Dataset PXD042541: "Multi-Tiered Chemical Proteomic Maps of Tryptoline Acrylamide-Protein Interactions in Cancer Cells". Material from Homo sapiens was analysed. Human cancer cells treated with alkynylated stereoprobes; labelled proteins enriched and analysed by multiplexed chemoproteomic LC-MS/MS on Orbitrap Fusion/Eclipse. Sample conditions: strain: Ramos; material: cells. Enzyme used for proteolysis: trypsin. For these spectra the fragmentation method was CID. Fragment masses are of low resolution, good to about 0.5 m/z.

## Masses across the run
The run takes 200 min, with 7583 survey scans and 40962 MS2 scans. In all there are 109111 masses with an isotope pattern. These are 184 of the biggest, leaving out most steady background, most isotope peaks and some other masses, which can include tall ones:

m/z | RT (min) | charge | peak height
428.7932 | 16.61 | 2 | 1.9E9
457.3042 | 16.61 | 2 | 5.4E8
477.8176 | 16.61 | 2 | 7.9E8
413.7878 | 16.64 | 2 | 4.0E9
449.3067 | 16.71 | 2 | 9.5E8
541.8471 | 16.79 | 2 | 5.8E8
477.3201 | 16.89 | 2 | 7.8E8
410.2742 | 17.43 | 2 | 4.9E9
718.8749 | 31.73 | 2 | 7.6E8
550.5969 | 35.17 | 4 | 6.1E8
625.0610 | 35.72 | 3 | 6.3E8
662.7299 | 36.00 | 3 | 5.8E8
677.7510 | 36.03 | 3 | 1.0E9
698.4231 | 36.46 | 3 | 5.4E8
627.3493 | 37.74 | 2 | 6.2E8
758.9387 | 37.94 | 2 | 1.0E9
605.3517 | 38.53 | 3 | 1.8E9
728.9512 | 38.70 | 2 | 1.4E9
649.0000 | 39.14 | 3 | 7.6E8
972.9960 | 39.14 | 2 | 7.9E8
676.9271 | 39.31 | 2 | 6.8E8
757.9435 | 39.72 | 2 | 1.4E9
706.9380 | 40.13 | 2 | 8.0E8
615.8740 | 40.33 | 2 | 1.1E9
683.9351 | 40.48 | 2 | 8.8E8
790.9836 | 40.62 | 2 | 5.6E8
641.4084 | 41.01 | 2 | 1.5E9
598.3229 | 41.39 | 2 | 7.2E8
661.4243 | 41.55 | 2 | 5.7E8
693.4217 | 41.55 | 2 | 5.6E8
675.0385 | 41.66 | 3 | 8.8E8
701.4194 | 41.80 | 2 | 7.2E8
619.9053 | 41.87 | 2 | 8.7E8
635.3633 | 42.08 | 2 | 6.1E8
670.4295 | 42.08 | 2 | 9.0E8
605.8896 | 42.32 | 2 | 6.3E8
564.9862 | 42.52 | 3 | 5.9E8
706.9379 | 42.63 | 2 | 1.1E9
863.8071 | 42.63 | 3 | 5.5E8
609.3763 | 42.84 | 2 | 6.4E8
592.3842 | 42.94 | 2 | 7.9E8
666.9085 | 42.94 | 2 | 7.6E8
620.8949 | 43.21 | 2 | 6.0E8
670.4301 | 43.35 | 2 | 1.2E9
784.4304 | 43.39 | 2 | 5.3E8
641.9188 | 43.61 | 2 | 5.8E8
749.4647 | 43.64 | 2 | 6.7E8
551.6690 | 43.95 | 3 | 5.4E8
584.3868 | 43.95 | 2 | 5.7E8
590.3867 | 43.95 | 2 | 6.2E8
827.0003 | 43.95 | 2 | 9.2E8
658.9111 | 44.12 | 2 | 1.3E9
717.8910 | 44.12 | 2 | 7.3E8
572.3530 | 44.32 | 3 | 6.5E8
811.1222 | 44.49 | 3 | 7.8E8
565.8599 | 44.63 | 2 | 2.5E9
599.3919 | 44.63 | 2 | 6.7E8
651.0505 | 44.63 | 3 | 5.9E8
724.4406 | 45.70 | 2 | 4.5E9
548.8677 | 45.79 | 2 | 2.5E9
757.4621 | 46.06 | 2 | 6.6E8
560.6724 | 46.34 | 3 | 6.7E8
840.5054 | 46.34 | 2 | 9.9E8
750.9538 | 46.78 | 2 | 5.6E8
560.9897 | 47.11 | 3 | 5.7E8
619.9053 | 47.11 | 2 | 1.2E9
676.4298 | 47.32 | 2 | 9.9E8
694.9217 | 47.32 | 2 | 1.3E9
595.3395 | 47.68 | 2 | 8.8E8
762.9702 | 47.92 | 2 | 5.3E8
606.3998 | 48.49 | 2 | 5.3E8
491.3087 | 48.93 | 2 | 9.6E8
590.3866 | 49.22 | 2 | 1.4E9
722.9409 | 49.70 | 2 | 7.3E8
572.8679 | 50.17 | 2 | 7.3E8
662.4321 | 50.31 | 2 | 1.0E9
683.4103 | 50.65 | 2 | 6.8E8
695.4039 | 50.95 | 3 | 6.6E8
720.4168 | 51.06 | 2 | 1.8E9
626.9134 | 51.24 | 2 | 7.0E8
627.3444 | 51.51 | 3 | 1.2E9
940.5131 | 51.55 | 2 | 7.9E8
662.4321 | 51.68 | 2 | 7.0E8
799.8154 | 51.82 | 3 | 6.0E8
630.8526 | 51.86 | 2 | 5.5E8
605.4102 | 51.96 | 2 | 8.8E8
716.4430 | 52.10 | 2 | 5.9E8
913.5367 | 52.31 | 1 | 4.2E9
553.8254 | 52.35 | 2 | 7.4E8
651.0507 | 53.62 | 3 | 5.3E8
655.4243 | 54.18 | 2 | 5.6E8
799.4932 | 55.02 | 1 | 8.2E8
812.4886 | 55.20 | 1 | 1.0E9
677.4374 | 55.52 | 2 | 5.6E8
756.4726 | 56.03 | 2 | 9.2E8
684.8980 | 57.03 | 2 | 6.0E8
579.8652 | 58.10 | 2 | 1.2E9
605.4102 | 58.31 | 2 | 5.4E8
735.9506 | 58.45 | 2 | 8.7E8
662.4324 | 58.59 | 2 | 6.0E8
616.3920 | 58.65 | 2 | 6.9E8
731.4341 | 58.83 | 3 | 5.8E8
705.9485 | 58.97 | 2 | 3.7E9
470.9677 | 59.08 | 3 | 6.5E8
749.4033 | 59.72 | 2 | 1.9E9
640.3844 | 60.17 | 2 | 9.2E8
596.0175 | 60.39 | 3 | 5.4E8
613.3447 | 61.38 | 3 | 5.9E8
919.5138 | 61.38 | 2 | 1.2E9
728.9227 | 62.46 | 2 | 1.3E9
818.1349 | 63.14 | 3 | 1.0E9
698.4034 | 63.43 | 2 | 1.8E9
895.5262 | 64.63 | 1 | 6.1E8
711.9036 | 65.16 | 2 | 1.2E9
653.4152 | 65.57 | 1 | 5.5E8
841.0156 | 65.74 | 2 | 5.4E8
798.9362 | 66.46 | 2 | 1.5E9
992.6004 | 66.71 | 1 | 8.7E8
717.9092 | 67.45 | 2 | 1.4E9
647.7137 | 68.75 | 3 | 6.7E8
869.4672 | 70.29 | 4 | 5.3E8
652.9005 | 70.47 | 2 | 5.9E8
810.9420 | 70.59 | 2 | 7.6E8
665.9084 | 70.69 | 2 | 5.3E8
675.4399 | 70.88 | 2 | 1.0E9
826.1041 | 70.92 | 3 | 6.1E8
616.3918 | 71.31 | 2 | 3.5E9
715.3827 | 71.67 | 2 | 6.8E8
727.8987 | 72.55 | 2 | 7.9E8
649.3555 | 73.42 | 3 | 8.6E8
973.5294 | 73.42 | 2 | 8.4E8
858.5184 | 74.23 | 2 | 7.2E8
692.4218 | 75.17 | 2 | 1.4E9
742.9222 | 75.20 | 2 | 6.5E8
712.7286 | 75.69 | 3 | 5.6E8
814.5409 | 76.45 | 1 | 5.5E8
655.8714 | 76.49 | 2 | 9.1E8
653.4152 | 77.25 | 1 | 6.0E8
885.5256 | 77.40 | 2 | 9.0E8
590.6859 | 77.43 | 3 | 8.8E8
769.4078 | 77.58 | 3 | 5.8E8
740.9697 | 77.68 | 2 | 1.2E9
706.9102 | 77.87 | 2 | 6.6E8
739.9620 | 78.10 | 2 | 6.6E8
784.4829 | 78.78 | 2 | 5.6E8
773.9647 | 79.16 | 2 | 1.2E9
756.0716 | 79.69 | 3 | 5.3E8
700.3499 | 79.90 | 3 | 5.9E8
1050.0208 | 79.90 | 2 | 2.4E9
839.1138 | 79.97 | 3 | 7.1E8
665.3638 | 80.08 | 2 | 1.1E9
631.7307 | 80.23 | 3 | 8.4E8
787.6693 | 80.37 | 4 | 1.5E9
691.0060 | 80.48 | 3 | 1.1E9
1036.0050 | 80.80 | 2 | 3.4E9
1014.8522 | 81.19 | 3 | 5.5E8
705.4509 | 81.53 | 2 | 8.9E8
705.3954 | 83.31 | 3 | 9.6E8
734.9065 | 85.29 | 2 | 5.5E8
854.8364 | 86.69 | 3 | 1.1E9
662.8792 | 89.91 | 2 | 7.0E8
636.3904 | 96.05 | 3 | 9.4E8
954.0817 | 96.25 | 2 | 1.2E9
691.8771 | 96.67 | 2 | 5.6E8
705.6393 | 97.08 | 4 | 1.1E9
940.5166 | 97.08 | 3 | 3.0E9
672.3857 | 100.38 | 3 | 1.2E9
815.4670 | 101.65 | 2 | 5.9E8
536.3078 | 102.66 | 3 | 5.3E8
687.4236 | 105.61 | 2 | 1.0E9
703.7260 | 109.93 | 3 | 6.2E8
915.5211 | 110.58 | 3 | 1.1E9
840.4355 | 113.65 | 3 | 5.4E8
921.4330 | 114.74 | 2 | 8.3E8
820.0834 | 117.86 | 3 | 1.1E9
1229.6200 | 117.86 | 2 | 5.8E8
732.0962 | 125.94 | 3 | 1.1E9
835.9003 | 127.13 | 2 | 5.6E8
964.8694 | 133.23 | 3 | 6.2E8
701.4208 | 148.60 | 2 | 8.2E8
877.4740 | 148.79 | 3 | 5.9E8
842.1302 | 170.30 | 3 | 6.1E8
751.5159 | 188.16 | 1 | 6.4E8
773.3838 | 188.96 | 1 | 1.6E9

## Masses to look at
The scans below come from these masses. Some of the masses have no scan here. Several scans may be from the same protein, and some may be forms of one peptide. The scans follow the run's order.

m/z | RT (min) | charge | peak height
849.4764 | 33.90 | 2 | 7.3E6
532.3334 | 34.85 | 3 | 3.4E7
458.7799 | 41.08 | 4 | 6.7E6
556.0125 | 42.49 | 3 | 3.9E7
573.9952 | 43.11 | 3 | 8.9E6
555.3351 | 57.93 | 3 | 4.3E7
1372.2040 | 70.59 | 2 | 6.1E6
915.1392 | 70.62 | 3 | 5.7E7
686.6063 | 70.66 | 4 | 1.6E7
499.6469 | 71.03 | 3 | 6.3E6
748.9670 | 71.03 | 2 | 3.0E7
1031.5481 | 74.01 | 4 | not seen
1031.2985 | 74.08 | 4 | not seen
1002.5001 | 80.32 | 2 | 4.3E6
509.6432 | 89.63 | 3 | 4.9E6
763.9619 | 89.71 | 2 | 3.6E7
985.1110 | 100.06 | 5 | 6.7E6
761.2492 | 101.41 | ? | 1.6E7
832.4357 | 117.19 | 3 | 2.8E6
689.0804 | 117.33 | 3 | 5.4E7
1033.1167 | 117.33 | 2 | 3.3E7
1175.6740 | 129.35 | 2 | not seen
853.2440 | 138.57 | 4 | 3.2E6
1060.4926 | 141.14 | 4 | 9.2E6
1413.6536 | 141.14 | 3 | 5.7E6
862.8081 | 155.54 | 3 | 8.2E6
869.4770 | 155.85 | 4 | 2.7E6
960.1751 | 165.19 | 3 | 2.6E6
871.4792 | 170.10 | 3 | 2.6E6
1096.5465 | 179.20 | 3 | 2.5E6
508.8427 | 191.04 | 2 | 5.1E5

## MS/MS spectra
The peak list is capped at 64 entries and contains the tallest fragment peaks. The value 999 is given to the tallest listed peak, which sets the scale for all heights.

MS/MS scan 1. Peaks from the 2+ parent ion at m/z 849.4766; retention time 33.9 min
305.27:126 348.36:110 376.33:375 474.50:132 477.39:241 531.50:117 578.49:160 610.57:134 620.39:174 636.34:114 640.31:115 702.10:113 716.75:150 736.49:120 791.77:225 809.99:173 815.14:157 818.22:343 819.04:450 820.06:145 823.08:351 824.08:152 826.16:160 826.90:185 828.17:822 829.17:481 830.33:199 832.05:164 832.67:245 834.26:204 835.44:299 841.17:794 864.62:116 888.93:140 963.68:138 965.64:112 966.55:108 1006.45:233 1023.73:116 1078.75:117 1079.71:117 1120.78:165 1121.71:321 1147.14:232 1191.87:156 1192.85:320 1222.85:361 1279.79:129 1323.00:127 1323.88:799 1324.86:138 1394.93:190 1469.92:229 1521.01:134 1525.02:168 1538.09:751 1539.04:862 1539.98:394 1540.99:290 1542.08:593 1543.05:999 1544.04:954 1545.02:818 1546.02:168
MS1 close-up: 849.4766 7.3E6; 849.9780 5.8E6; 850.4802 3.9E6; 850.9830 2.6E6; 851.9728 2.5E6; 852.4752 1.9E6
Possible peptides: {"[TMTpro]-ATTGTQTLLSSGTR": 0.90}
Labelled peaks:
348.36,a1
376.33,b1
477.39,b2
578.49,b3
620.39,y6
736.49,b5
834.26,y8
864.62,b6
965.64,b7
1078.75,b8
1120.78,y11
1191.87,b9

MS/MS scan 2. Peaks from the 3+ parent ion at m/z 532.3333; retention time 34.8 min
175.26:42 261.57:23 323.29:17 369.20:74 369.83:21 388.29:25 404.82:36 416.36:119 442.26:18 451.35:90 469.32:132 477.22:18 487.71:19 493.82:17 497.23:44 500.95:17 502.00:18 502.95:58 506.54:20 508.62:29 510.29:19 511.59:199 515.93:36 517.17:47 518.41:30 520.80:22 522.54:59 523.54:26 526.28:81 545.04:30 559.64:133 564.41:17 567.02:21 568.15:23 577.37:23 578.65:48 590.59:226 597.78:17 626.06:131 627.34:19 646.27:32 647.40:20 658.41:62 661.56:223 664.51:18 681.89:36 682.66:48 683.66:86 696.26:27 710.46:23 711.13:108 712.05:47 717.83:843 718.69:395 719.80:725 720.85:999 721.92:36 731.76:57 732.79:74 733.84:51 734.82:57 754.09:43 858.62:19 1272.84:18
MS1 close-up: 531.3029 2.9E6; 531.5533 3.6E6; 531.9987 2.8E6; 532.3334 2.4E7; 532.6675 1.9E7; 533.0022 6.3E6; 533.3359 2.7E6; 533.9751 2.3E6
Possible peptides: {"[TMTpro]-K[TMTpro]AELEAAVR": 0.99}
Labelled peaks:
175.26,y1
404.82,b2++
416.36,y4
469.32,b3++
590.59,b5++
626.06,b6++
658.41,y6
661.56,b7++
711.13,b8++

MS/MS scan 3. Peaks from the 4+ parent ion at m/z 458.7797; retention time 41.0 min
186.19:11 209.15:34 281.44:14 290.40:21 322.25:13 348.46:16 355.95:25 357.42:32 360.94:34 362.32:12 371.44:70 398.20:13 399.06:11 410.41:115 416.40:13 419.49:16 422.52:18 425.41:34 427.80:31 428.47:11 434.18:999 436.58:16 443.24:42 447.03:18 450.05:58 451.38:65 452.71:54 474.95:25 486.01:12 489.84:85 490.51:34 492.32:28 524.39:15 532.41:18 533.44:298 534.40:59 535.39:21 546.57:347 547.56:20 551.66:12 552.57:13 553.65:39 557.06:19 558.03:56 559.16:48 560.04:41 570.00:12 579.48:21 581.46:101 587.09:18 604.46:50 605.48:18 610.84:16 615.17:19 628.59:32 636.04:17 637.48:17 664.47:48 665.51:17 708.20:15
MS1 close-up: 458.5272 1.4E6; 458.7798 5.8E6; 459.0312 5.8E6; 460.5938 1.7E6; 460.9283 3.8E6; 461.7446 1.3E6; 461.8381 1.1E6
Possible peptides: {"[TMTpro]-LDAHIEELK[TMTpro]R": 0.98}
Labelled peaks:
410.41,y7+++
427.80,b5++
434.18,y8+++
489.84,y5++
492.32,b6++
533.44,b2
534.40,b2 iso1
546.57,y6++

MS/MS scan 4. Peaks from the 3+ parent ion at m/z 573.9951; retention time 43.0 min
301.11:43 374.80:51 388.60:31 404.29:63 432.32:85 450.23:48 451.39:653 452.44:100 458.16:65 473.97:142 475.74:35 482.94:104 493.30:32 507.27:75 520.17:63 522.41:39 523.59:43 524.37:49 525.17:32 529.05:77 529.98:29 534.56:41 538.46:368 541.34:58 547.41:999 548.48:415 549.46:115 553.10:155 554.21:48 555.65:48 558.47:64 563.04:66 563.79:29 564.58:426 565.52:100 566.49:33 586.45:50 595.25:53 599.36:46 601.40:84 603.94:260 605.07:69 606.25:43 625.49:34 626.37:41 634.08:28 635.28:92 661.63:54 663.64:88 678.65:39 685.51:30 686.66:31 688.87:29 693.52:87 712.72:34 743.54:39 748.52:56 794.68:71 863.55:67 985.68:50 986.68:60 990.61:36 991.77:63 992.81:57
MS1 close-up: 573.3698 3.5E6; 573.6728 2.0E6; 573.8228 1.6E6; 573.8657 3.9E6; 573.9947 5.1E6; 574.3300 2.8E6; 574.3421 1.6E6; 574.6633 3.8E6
Possible peptides: {"[TMTpro]-M[Oxidation]PNASFSTLK[TMTpro]": 0.30}
Labelled peaks:
451.39,y1
564.58,y2
565.52,y2 iso1
586.45,y8++
635.28,y9++ or b9++
663.64,b3
986.68,y6

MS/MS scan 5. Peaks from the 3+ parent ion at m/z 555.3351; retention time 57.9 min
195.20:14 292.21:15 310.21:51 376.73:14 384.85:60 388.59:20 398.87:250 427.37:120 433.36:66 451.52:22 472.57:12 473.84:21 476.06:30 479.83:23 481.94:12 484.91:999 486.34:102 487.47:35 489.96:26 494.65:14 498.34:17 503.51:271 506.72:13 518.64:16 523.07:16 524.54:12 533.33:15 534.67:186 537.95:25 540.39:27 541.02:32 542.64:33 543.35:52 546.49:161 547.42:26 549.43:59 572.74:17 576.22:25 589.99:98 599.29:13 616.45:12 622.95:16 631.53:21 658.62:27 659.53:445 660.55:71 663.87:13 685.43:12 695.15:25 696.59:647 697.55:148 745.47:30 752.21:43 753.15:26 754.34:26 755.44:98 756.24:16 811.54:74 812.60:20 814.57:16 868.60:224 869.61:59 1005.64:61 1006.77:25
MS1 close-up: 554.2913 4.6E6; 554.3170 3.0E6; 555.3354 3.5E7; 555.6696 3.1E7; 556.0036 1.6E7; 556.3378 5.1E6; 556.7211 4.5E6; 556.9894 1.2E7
Possible peptides: {"[TMTpro]-QILHGDPLPLTR": 0.99}
Labelled peaks:
398.87,b4++
427.37,b5++
433.36,b1
484.91,b6++
486.34,y4
487.47,y4 iso1
503.51,y9++
546.49,b2
547.42,b2 iso1
589.99,b8++
631.53,a3
659.53,b3
660.55,b3 iso1
695.15,b10++
696.59,y6
697.55,y6 iso1
745.47,b11++
811.54,y7
812.60,y7 iso1
868.60,y8
869.61,y8 iso1
1005.64,y9
1006.77,y9 iso1

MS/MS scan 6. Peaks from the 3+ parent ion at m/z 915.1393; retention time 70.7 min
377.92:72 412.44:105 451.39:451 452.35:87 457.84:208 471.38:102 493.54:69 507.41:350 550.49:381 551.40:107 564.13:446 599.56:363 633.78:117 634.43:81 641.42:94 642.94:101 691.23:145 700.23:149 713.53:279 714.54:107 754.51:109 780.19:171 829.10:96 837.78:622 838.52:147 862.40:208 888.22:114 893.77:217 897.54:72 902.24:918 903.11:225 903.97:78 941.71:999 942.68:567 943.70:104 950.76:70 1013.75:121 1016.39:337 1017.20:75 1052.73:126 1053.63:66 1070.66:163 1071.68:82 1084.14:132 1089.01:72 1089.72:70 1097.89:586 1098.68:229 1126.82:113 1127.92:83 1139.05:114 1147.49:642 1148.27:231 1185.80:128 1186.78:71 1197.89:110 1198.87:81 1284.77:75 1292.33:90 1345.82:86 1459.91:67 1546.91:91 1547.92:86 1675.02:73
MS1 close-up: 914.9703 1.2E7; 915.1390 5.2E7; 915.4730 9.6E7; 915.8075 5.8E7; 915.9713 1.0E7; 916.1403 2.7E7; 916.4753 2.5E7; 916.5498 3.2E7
Possible peptides: {"[TMTpro]-QAHLC[Carbamidomethyl]VLASNC[Carbamidomethyl]DEPMYVK[TMTpro]": 0.99}
Labelled peaks:
377.92,b4++
451.39,y1
452.35,y1 iso1
457.84,b5++
471.38,y5++
507.41,b6++
550.49,y2
551.40,y2 iso1
564.13,b7++
599.56,b8++
641.42,b3
642.94,b9++
700.23,b10++
713.53,y3
714.54,y3 iso1
754.51,b4
780.19,b11++
837.78,b12++
897.54,b5-NH3
902.24,b13++
941.71,y5 or b14-H2O++
950.76,b14++
1013.75,b6
1016.39,b15++
1070.66,y6
1071.68,y6 iso1
1097.89,b16++
1126.82,b7
1127.92,b7 iso1
1147.49,b17++
1185.80,y7
1186.78,y7 iso1
1197.89,b8
1198.87,b8 iso1
1284.77,b9
1345.82,y8
1459.91,y9
1546.91,y10
1547.92,y10 iso1

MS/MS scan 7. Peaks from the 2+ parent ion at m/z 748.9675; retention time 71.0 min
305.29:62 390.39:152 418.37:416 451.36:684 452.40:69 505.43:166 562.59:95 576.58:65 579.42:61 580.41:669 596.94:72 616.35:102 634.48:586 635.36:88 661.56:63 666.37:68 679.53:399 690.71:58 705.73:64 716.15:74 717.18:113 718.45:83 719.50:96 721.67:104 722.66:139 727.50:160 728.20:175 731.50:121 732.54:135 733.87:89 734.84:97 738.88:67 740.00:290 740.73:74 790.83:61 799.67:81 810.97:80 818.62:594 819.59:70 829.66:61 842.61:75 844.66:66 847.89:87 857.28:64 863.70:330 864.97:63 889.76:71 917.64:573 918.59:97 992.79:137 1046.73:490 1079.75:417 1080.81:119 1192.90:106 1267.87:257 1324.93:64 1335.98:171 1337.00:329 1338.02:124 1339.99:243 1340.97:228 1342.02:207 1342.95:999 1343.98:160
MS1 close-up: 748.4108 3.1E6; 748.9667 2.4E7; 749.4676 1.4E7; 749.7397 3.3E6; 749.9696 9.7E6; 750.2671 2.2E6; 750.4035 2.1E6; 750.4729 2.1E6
Possible peptides: {"[TMTpro]-LSELAVEK[TMTpro]": 0.99}
Labelled peaks:
390.39,a1
418.37,b1
451.36,y1
452.40,y1 iso1
505.43,b2
580.41,y2
616.35,b3-H2O
634.48,b3
635.36,b3 iso1
661.56,y3-H2O
679.53,y3
732.54,y4-H2O
740.00,precursor-H2O++
818.62,b5
819.59,b5 iso1
863.70,y5
889.76,a6
917.64,b6
918.59,b6 iso1
992.79,y6
1046.73,b7
1079.75,y7
1080.81,y7 iso1

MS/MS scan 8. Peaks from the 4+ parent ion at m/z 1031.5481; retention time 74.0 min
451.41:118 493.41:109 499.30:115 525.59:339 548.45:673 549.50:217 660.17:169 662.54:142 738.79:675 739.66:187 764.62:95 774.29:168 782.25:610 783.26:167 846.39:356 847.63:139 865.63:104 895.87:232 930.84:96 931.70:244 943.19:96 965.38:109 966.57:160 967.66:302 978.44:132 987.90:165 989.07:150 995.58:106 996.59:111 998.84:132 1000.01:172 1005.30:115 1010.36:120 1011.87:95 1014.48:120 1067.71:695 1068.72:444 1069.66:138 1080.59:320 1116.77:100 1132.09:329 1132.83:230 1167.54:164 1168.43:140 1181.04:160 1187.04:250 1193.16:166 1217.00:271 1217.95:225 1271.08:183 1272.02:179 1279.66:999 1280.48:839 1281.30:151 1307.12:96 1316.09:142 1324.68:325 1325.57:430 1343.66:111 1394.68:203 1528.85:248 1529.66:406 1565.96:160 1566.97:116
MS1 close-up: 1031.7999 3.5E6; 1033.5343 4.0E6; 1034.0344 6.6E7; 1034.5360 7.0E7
Possible peptides: {"[TMTpro]-STPSTSTTPTATQPTSLGQLAVQSPGQSNQTTN[Deamidated]PK[TMTpro]": 0.30, "[TMTpro]-STPSTSTTPTATQPTSLGQLAVQSPGQSNQTTNPK[TMTpro] via the M+1 peak": 0.15, "[TMTpro]-STPSTSTTPTATQPTSLGQ[Deamidated]LAVQSPGQSNQTTNPK[TMTpro]": 0.15, "[TMTpro]-STPSTSTTPTATQPTSLGQLAVQSPGQ[Deamidated]SNQTTNPK[TMTpro]": 0.10}
Labelled peaks, taking the likeliest candidate:
451.41,y1
493.41,b2
548.45,y2
549.50,y2 iso1
738.79,y11++
764.62,y4
846.39,y13++
865.63,y5 or b6
931.70,y15++
966.57,b7
1067.71,b8
1068.72,b8 iso1
1080.59,y18++
1132.09,b20++
1167.54,b21++
1181.04,y20++
1217.00,b22++
1279.66,y22++
1324.68,b24++
1343.66,y23++
1394.68,y24++
1528.85,y27++
1565.96,b29++ or b13

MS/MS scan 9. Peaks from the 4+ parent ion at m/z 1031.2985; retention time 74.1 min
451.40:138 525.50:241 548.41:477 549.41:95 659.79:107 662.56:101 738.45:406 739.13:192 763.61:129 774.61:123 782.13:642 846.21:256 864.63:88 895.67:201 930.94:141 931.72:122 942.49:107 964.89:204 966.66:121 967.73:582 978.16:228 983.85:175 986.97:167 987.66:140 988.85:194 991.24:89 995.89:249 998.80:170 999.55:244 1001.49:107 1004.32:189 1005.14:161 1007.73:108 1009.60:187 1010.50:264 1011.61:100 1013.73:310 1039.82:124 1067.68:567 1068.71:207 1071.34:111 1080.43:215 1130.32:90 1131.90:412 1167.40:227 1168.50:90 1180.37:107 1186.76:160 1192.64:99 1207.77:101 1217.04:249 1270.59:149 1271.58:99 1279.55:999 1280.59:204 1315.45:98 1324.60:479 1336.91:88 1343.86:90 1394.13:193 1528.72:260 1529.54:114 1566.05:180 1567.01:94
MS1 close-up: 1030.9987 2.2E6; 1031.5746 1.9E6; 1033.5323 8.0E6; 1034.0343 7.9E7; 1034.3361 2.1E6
Possible peptides: {"[TMTpro]-STPSTSTTPTATQPTSLGQLAVQSPGQSNQTTNPK[TMTpro]": 0.99}
Labelled peaks:
451.40,y1
548.41,y2
549.41,y2 iso1
662.56,y3
738.45,y11++
763.61,y4
782.13,y12++
864.63,y5
895.67,y14++
930.94,y15++
966.66,b7
987.66,y16++
1067.68,b8
1068.71,b8 iso1
1080.43,y18++
1131.90,b20++
1167.40,b21++
1180.37,y20++
1207.77,b22-H2O++
1217.04,b22++
1279.55,y22++
1324.60,b24++
1394.13,y24++
1528.72,y27++
1566.05,b29++

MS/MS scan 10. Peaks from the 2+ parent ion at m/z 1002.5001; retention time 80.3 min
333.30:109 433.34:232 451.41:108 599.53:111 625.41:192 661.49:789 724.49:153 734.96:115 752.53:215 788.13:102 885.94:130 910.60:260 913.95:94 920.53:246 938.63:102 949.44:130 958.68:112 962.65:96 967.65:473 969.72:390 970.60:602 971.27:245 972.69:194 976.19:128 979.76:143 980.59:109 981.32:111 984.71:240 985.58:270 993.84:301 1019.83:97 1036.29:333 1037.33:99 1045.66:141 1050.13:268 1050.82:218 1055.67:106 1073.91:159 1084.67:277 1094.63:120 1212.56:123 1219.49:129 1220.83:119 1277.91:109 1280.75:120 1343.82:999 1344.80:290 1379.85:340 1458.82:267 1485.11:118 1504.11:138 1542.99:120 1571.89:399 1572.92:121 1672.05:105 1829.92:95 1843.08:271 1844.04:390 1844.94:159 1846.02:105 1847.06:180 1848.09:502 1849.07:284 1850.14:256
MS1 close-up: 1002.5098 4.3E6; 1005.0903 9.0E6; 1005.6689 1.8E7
Possible peptides: {"[TMTpro]-QLDMQSSWVYETGR": 0.99}
Labelled peaks:
333.30,y3
433.34,b1
625.41,y5
661.49,b3
724.49,y6
910.60,y7
920.53,b5
979.76,a6
993.84,precursor-H2O++
1084.67,y9
1094.63,b7
1212.56,y10
1280.75,b8
1343.82,y11
1344.80,y11 iso1
1379.85,b9
1458.82,y12
1542.99,b10
1571.89,y13
1572.92,y13 iso1
1672.05,b11
1829.92,b13

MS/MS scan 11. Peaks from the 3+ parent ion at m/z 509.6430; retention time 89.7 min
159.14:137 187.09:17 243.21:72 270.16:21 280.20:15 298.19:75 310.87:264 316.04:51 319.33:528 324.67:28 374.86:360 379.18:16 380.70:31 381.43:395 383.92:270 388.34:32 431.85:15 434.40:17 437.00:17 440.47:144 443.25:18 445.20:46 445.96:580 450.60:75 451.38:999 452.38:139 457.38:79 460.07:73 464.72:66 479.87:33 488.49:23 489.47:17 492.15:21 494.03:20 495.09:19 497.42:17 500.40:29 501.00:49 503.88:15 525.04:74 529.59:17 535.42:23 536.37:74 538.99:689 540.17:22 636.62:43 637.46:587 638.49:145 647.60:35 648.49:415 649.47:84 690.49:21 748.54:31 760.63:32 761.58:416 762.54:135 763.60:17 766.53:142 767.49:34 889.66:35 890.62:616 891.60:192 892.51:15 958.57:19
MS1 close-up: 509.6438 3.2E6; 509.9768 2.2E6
Possible peptides: {"[TMTpro]-ETLIEWK[TMTpro]": 0.99}
Labelled peaks:
159.14,immonium W
319.33,y2++
381.43,b4++
383.92,y3++
440.47,y4++
445.96,b5++
451.38,y1
452.38,y1 iso1
535.42,b2
538.99,b6++
637.46,y2
638.49,y2 iso1
648.49,b3
649.47,b3 iso1
748.54,y3-H2O
761.58,b4
762.54,b4 iso1
766.53,y3
767.49,y3 iso1
890.62,b5
891.60,b5 iso1

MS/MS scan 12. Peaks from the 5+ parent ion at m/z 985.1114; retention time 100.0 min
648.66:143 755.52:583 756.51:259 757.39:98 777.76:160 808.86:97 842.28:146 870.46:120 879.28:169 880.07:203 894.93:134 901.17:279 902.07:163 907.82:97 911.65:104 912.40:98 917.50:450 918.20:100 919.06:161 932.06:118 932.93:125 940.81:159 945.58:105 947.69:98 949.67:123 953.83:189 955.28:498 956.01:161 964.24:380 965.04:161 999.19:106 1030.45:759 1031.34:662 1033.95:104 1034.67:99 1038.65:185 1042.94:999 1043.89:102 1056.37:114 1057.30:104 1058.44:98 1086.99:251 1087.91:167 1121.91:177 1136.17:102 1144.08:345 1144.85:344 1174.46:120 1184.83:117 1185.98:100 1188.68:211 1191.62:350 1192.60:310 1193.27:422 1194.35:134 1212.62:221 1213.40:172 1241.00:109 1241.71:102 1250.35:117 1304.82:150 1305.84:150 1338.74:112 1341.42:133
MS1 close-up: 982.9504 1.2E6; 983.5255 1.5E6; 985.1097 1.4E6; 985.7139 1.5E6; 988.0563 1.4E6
Possible peptides: {"[TMTpro]-TGSSLLK[TMTpro]EEEEDGQEGSIHNLPLVTSQRPFYDGPMPTPR via the M+1 peak": 0.60, "[TMTpro]-TGSSLLK[TMTpro]EEEEDGQEGSIHNLPLVTSQ[Deamidated]RPFYDGPMPTPR": 0.10, "[TMTpro]-FGSPADSWWRPEPTMPPTSWRQLNPESIRPGGPGGLSRSLGR": 0.05}
Labelled peaks, taking the likeliest candidate:
648.66,b7++
755.52,y7
756.51,y7 iso1
870.46,y8
917.50,b20+++
964.24,b12++
1144.08,y20++
1193.27,b17++

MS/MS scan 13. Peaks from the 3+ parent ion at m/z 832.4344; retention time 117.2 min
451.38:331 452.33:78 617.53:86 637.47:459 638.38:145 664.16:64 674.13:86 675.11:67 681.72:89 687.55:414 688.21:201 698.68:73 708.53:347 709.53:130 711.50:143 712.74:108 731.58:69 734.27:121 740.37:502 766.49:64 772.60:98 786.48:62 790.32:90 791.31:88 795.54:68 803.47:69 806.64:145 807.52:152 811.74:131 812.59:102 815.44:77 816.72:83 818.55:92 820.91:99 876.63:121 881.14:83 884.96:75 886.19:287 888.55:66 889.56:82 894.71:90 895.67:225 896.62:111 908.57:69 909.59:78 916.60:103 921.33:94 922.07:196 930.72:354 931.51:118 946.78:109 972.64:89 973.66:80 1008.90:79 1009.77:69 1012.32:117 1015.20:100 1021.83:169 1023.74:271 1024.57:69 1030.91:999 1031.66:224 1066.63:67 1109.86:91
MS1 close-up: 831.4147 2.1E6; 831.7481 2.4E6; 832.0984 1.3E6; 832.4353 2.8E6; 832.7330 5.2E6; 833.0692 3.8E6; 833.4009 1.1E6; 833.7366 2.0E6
Possible peptides: no confident match

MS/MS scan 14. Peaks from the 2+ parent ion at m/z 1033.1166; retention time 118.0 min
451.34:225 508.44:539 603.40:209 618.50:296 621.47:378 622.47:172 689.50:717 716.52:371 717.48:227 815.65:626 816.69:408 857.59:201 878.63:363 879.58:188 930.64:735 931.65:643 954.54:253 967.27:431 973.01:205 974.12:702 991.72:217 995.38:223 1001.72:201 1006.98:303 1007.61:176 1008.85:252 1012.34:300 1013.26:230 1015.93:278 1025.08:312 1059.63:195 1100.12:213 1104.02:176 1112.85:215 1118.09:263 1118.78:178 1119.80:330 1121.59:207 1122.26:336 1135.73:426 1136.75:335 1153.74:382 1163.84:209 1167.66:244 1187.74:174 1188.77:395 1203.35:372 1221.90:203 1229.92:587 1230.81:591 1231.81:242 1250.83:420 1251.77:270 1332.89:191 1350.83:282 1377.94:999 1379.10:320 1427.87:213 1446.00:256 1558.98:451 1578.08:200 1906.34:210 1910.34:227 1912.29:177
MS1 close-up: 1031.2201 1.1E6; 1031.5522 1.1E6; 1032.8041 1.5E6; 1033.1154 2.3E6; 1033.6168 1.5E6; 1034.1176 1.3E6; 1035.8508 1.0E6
Possible peptides: {"[TMTpro]-ALNIVDQEGSLLGK[TMTpro]": 0.99}
Labelled peaks:
451.34,y1
508.44,y2
603.40,b3
621.47,y3
622.47,y3 iso1
716.52,b4
815.65,b5
816.69,b5 iso1
878.63,y6
879.58,y6 iso1
930.64,b6
1007.61,y7
1118.78,y8-NH3
1135.73,y8
1136.75,y8 iso1
1187.74,b8
1250.83,y9
1251.77,y9 iso1
1332.89,y10-NH3
1427.87,b11-NH3

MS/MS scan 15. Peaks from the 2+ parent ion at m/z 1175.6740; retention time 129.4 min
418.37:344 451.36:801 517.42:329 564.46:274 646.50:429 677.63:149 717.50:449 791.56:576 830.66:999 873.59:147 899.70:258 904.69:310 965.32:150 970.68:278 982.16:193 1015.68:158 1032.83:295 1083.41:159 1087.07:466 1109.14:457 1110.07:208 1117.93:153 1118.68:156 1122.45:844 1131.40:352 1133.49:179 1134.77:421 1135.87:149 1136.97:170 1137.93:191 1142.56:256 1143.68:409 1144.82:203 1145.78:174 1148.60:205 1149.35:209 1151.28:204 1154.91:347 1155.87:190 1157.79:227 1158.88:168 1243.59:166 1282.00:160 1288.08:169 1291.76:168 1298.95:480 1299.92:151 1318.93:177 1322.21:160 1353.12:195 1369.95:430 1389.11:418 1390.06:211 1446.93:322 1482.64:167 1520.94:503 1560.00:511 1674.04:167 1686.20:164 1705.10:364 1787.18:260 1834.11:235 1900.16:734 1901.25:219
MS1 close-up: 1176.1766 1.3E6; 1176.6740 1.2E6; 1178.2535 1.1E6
Possible peptides: {"[TMTpro]-LVEALC[Trioxidation]AEHQINLIK[TMTpro]": 0.90}
Labelled peaks:
418.37,b1
451.36,y1
517.42,b2
564.46,y2
646.50,b3
677.63,y3
717.50,b4
791.56,y4
830.66,b5
904.69,y5
1015.68,y6-NH3
1032.83,y6
1298.95,y8
1299.92,y8 iso1
1318.93,b9
1369.95,y9
1446.93,b10
1520.94,y10
1560.00,b11
1674.04,b12
1705.10,y12
1787.18,b13
1834.11,y13
1900.16,b14
1901.25,b14 iso1

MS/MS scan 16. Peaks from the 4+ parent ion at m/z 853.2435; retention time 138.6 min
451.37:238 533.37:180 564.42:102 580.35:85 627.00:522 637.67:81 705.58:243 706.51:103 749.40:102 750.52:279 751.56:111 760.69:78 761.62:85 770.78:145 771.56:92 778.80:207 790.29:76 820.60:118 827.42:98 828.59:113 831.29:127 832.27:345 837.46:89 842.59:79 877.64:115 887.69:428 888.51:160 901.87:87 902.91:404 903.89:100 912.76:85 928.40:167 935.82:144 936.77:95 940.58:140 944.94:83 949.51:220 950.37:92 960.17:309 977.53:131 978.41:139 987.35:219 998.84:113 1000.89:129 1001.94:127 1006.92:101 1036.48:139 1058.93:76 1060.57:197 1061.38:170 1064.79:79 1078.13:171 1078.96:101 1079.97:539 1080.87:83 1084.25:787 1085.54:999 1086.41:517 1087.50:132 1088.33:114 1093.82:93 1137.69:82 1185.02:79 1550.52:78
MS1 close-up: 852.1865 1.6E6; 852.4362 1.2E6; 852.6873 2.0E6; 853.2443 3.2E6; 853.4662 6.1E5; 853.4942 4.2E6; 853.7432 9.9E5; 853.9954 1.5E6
Possible peptides: {"[TMTpro]-IDGDK[TMTpro]DGFVTVDELK[TMTpro]DWIK[TMTpro]": 0.99}
Labelled peaks:
451.37,y1
533.37,b2
564.42,y2
627.00,b6++
705.58,b4
706.51,b4 iso1
750.52,y3
751.56,y3 iso1
770.78,y7++
778.80,b9++
877.64,y9++
887.69,b16+++
902.91,y15+++
928.40,y10++
960.17,y17+++
977.53,y11++
987.35,b18+++
1000.89,b13++
1079.97,y13++
1137.69,b5

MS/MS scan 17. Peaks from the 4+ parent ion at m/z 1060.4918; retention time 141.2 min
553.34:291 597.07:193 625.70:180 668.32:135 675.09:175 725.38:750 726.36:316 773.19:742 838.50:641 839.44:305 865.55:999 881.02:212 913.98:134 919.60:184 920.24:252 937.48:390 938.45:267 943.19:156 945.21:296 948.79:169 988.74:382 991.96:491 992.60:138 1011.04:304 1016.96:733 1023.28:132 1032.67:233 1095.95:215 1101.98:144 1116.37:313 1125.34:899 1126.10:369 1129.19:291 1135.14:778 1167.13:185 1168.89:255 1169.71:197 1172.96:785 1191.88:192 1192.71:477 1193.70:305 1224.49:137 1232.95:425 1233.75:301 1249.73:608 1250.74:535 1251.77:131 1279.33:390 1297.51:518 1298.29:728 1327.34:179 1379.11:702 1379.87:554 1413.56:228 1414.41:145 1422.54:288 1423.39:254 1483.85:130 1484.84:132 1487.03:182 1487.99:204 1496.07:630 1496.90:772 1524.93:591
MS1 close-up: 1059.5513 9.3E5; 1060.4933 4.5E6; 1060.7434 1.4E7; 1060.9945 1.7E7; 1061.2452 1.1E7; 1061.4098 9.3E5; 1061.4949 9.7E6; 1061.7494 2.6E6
Possible peptides: {"[TMTpro]-GSWEQDFGHPVSQESSWSQEYSFGPSAVLGDFGSSR": 0.99}
Labelled peaks:
553.34,y5
597.07,y12++
668.32,y6
675.09,b9++
725.38,y7
726.36,y7 iso1
773.19,b11++
838.50,y8
839.44,y8 iso1
937.48,y9
938.45,y9 iso1
945.21,b14++
988.74,b15++
1125.34,b17++
1167.13,y22-H2O++
1168.89,b18++
1192.71,y12
1193.70,y12 iso1
1232.95,b19++
1249.73,y13
1250.74,y13 iso1
1297.51,b20++
1379.11,b21++
1422.54,b22++
1483.85,y15
1484.84,y15 iso1
1496.07,b23++

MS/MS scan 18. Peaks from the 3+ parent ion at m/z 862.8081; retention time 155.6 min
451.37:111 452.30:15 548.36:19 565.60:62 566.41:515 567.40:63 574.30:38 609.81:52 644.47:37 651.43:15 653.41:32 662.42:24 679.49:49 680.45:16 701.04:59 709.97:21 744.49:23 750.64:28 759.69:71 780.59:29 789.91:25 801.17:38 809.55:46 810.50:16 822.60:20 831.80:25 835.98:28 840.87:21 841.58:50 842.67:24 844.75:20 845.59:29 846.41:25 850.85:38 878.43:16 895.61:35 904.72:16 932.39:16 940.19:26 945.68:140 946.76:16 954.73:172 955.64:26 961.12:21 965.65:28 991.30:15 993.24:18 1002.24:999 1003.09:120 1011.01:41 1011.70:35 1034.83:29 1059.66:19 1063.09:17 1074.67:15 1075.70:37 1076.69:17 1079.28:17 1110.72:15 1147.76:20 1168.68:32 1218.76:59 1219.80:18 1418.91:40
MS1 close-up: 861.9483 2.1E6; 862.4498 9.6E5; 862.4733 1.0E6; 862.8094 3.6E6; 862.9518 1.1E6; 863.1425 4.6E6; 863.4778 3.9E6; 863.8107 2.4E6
Possible peptides: {"[TMTpro]-LFDEPQLASLC[Carbamidomethyl]LDTIDK[TMTpro]": 0.99}
Labelled peaks:
451.37,y1
452.30,y1 iso1
565.60,b2
566.41,y2
567.40,y2 iso1
644.47,b9-H2O++
653.41,b9++
679.49,y3
701.04,b10-H2O++
709.97,b10++
780.59,y4
809.55,b4
810.50,b4 iso1
895.61,y5
945.68,b14-H2O++ or y14-NH3++
954.73,b14++
1002.24,b15-H2O++
1147.76,b7
1168.68,y7
1218.76,b8
1219.80,b8 iso1
1418.91,b10

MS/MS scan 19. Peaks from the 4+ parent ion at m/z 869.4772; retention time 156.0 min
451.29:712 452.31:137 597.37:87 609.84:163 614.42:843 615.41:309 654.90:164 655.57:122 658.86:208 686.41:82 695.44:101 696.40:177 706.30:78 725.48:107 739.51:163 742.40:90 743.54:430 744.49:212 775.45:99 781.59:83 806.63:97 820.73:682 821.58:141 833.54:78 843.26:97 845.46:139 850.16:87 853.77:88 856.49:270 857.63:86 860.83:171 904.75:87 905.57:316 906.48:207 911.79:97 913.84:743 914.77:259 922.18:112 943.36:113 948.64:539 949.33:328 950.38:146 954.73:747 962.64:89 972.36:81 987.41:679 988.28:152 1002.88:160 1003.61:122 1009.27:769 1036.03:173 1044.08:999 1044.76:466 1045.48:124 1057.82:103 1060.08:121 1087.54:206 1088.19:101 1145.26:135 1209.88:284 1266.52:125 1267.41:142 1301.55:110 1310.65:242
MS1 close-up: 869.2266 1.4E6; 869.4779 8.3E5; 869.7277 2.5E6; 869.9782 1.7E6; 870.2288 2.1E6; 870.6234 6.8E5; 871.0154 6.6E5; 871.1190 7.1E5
Possible peptides: {"[TMTpro]-TLLK[TMTpro]EDPAYWFLSDENSLEYK[TMTpro] via the M+1 peak": 0.98}
Labelled peaks:
451.29,y1
452.31,y1 iso1
597.37,b5++ or y2-NH3
614.42,y2
615.41,y2 iso1
654.90,b6++
743.54,y3
744.49,y3 iso1
820.73,b9++
856.49,y4
857.63,y4 iso1
904.75,b10-H2O++
913.84,b10++
943.36,y5
987.41,b11++
1044.08,b12++
1266.52,b16++
1301.55,y8

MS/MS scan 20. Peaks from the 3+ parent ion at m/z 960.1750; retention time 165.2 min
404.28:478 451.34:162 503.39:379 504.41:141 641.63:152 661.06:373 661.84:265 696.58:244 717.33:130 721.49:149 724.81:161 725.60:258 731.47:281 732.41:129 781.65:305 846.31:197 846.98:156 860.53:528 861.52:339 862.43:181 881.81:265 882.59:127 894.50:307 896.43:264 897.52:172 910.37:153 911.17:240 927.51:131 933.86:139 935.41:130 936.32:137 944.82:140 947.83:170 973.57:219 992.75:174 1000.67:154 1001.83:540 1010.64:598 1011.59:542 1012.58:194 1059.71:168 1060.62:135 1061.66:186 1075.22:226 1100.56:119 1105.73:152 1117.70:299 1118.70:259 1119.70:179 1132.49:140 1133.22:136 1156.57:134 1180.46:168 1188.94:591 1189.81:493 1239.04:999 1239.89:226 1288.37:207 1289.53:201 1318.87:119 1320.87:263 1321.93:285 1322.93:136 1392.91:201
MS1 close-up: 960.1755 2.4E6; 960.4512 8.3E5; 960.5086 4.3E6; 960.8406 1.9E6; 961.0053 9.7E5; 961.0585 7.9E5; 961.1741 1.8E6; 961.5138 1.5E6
Possible peptides: {"[TMTpro]-FLEMANPNVAGLEAGSIEDIVTQR": 0.90}
Labelled peaks:
404.28,y3
503.39,y4
504.41,y4 iso1
661.06,b9++
731.47,y6
732.41,y6 iso1
781.65,b12++
846.31,b13++
860.53,y7
861.52,y7 iso1
881.81,b14++
910.37,b15++
935.41,y18++
944.82,b16-H2O++
973.57,y8
1010.64,b6
1060.62,y9
1117.70,y10
1118.70,y10 iso1
1132.49,b19++
1188.94,b20++
1320.87,b9

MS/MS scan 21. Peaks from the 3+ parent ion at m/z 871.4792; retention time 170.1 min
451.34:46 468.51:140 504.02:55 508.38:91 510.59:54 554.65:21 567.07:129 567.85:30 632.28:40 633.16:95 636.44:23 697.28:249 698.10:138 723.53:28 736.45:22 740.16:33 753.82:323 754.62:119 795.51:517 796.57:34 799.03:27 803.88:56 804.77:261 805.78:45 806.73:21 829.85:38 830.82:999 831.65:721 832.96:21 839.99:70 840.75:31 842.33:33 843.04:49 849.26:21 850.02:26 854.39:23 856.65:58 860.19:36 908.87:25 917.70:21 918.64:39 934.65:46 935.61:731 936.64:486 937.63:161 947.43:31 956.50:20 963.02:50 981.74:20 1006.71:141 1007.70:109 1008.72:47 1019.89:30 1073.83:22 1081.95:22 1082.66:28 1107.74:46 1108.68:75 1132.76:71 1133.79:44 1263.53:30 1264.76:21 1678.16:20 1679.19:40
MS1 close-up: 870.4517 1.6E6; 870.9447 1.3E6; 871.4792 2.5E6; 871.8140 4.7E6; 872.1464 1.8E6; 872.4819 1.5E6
Possible peptides: {"[TMTpro]-GTSLENLIMEITAPDSQGK[TMTpro]": 0.99}
Labelled peaks:
451.34,y1
468.51,y6++
504.02,y7++
508.38,y2
567.07,b8++
636.44,y3
697.28,b10++
723.53,y4
753.82,b11++
830.82,b13-H2O++
918.64,y6-NH3
935.61,y6
936.64,y6 iso1
1006.71,y7
1007.70,y7 iso1
1107.74,y8
1132.76,b8
1133.79,b8 iso1
1678.16,b13

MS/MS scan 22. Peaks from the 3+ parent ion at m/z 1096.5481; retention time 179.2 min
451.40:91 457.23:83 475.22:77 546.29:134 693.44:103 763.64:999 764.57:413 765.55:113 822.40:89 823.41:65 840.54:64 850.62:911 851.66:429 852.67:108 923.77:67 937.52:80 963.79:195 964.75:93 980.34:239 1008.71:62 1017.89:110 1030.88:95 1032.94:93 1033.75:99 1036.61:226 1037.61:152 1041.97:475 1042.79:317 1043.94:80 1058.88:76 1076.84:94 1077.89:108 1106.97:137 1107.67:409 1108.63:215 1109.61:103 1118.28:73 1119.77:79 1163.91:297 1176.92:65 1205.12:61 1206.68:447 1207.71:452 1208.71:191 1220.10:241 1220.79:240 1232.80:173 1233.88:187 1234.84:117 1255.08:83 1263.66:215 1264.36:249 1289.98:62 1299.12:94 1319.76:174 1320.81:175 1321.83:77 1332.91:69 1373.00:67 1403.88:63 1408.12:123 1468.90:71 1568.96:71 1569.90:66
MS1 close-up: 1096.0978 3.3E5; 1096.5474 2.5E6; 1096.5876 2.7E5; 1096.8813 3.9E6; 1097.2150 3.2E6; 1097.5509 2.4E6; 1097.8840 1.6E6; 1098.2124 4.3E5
Possible peptides: {"[Acetyl]-MDSVAFEDVAVNFTQEEWALLSPSQK[TMTpro]": 0.99}
Labelled peaks:
451.40,y1
475.22,b4
546.29,b5
693.44,b6
763.64,y4
764.57,y4 iso1
822.40,b7
850.62,y5
851.66,y5 iso1
937.52,b8
963.79,y6
964.75,y6 iso1
1036.61,b9
1037.61,b9 iso1
1041.97,y15++
1058.88,y7-H2O
1076.84,y7
1106.97,b19++
1107.67,b10
1108.63,b10 iso1
1206.68,b11
1233.88,y19++
1320.81,b12
1321.83,b12 iso1
1568.96,b14
1569.90,b14 iso1

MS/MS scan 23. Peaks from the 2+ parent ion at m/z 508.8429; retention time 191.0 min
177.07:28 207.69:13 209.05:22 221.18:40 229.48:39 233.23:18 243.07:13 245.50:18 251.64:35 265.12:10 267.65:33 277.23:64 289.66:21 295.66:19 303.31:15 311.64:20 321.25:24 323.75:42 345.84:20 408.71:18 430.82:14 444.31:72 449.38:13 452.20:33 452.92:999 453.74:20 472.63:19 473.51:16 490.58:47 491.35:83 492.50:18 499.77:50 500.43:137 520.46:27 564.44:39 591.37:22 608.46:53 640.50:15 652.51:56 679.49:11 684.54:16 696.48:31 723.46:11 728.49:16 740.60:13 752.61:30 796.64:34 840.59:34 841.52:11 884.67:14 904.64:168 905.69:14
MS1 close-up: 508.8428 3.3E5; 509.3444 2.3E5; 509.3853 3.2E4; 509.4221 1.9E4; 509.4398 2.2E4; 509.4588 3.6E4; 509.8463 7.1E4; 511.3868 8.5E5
Possible peptides: unidentified

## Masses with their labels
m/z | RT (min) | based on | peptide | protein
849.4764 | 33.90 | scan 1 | [TMTpro]-ATTGTQTLLSSGTR | SUGP2
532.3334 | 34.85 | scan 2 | [TMTpro]-K[TMTpro]AELEAAVR | RPAP2
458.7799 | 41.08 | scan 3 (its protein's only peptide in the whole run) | [TMTpro]-LDAHIEELK[TMTpro]R | CEP63 (rests on one peptide)
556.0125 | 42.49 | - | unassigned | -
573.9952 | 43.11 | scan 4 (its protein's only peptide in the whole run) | [TMTpro]-M[Oxidation]PNASFSTLK[TMTpro] (only a guess) | TRBV12-3 (or a close relative), if the peptide is right (rests on one peptide)
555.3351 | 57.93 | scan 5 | [TMTpro]-QILHGDPLPLTR | WDHD1
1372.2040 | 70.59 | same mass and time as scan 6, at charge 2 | [TMTpro]-QAHLC[Carbamidomethyl]VLASNC[Carbamidomethyl]DEPMYVK[TMTpro] | RPS12
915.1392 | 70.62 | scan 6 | [TMTpro]-QAHLC[Carbamidomethyl]VLASNC[Carbamidomethyl]DEPMYVK[TMTpro] | RPS12
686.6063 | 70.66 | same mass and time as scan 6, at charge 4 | [TMTpro]-QAHLC[Carbamidomethyl]VLASNC[Carbamidomethyl]DEPMYVK[TMTpro] | RPS12
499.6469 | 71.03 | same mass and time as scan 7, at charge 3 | [TMTpro]-LSELAVEK[TMTpro] | WDHD1
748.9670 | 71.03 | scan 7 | [TMTpro]-LSELAVEK[TMTpro] | WDHD1
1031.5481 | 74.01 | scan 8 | [TMTpro]-STPSTSTTPTATQPTSLGQLAVQSPGQSNQTTN[Deamidated]PK[TMTpro] (only a guess) | POGZ, if the peptide is right
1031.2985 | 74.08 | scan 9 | [TMTpro]-STPSTSTTPTATQPTSLGQLAVQSPGQSNQTTNPK[TMTpro] | POGZ
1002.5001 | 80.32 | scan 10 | [TMTpro]-QLDMQSSWVYETGR | ZC3H14
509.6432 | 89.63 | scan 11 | [TMTpro]-ETLIEWK[TMTpro] | RPAP2
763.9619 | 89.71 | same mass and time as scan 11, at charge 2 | [TMTpro]-ETLIEWK[TMTpro] | RPAP2
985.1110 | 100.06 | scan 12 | [TMTpro]-TGSSLLK[TMTpro]EEEEDGQEGSIHNLPLVTSQRPFYDGPMPTPR via the M+1 peak (uncertain) | WDHD1, if the peptide is right
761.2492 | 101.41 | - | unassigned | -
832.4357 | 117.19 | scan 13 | unassigned | -
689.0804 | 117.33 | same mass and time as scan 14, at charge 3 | [TMTpro]-ALNIVDQEGSLLGK[TMTpro] | SUGP2
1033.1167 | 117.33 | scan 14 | [TMTpro]-ALNIVDQEGSLLGK[TMTpro] | SUGP2
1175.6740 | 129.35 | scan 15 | [TMTpro]-LVEALC[Trioxidation]AEHQINLIK[TMTpro] | RPS12
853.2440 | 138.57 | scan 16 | [TMTpro]-IDGDK[TMTpro]DGFVTVDELK[TMTpro]DWIK[TMTpro] | CALU
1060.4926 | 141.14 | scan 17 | [TMTpro]-GSWEQDFGHPVSQESSWSQEYSFGPSAVLGDFGSSR | SUGP2
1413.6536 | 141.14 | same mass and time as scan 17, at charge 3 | [TMTpro]-GSWEQDFGHPVSQESSWSQEYSFGPSAVLGDFGSSR | SUGP2
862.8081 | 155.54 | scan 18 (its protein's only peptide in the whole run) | [TMTpro]-LFDEPQLASLC[Carbamidomethyl]LDTIDK[TMTpro] | BTBD1 (rests on one peptide)
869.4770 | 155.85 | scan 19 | [TMTpro]-TLLK[TMTpro]EDPAYWFLSDENSLEYK[TMTpro] via the M+1 peak | SUGP2
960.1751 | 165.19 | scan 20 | [TMTpro]-FLEMANPNVAGLEAGSIEDIVTQR | MACF1
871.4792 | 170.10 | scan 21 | [TMTpro]-GTSLENLIMEITAPDSQGK[TMTpro] | MACF1
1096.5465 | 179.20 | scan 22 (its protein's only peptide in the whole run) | [Acetyl]-MDSVAFEDVAVNFTQEEWALLSPSQK[TMTpro] | ZNF101 (rests on one peptide)
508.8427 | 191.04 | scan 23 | unassigned | -

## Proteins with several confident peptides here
- Scans 1, 14, 17 and 19: 4 peptides of SURP and G-patch domain-containing protein 2 (SUGP2, Q8IX01). These scans cover residues 142-177, 215-228, 608-628 and 696-709 of its 1082 residues.
- Scans 2 and 11: 2 peptides of Putative RNA polymerase II subunit B1 CTD phosphatase RPAP2 (RPAP2, Q8IXW5). These scans cover residues 41-49 and 372-378 of its 612 residues.
- Scans 5 and 7: 2 peptides of WD repeat and HMG-box DNA-binding protein 1 (WDHD1, O75717). These scans cover residues 612-623 and 812-819 of its 1129 residues. Scan 12 may belong here too.
- Scans 6 and 15: 2 peptides of Small ribosomal subunit protein eS12 (RPS12, P25398). These scans cover residues 46-78 of its 132 residues.
- Scans 20 and 21: 2 peptides of Microtubule-actin cross-linking factor 1, isoforms 1/2/3/4/5 (MACF1, Q9UPN3). These scans cover residues 3244-3267 and 4390-4408 of its 7388 residues.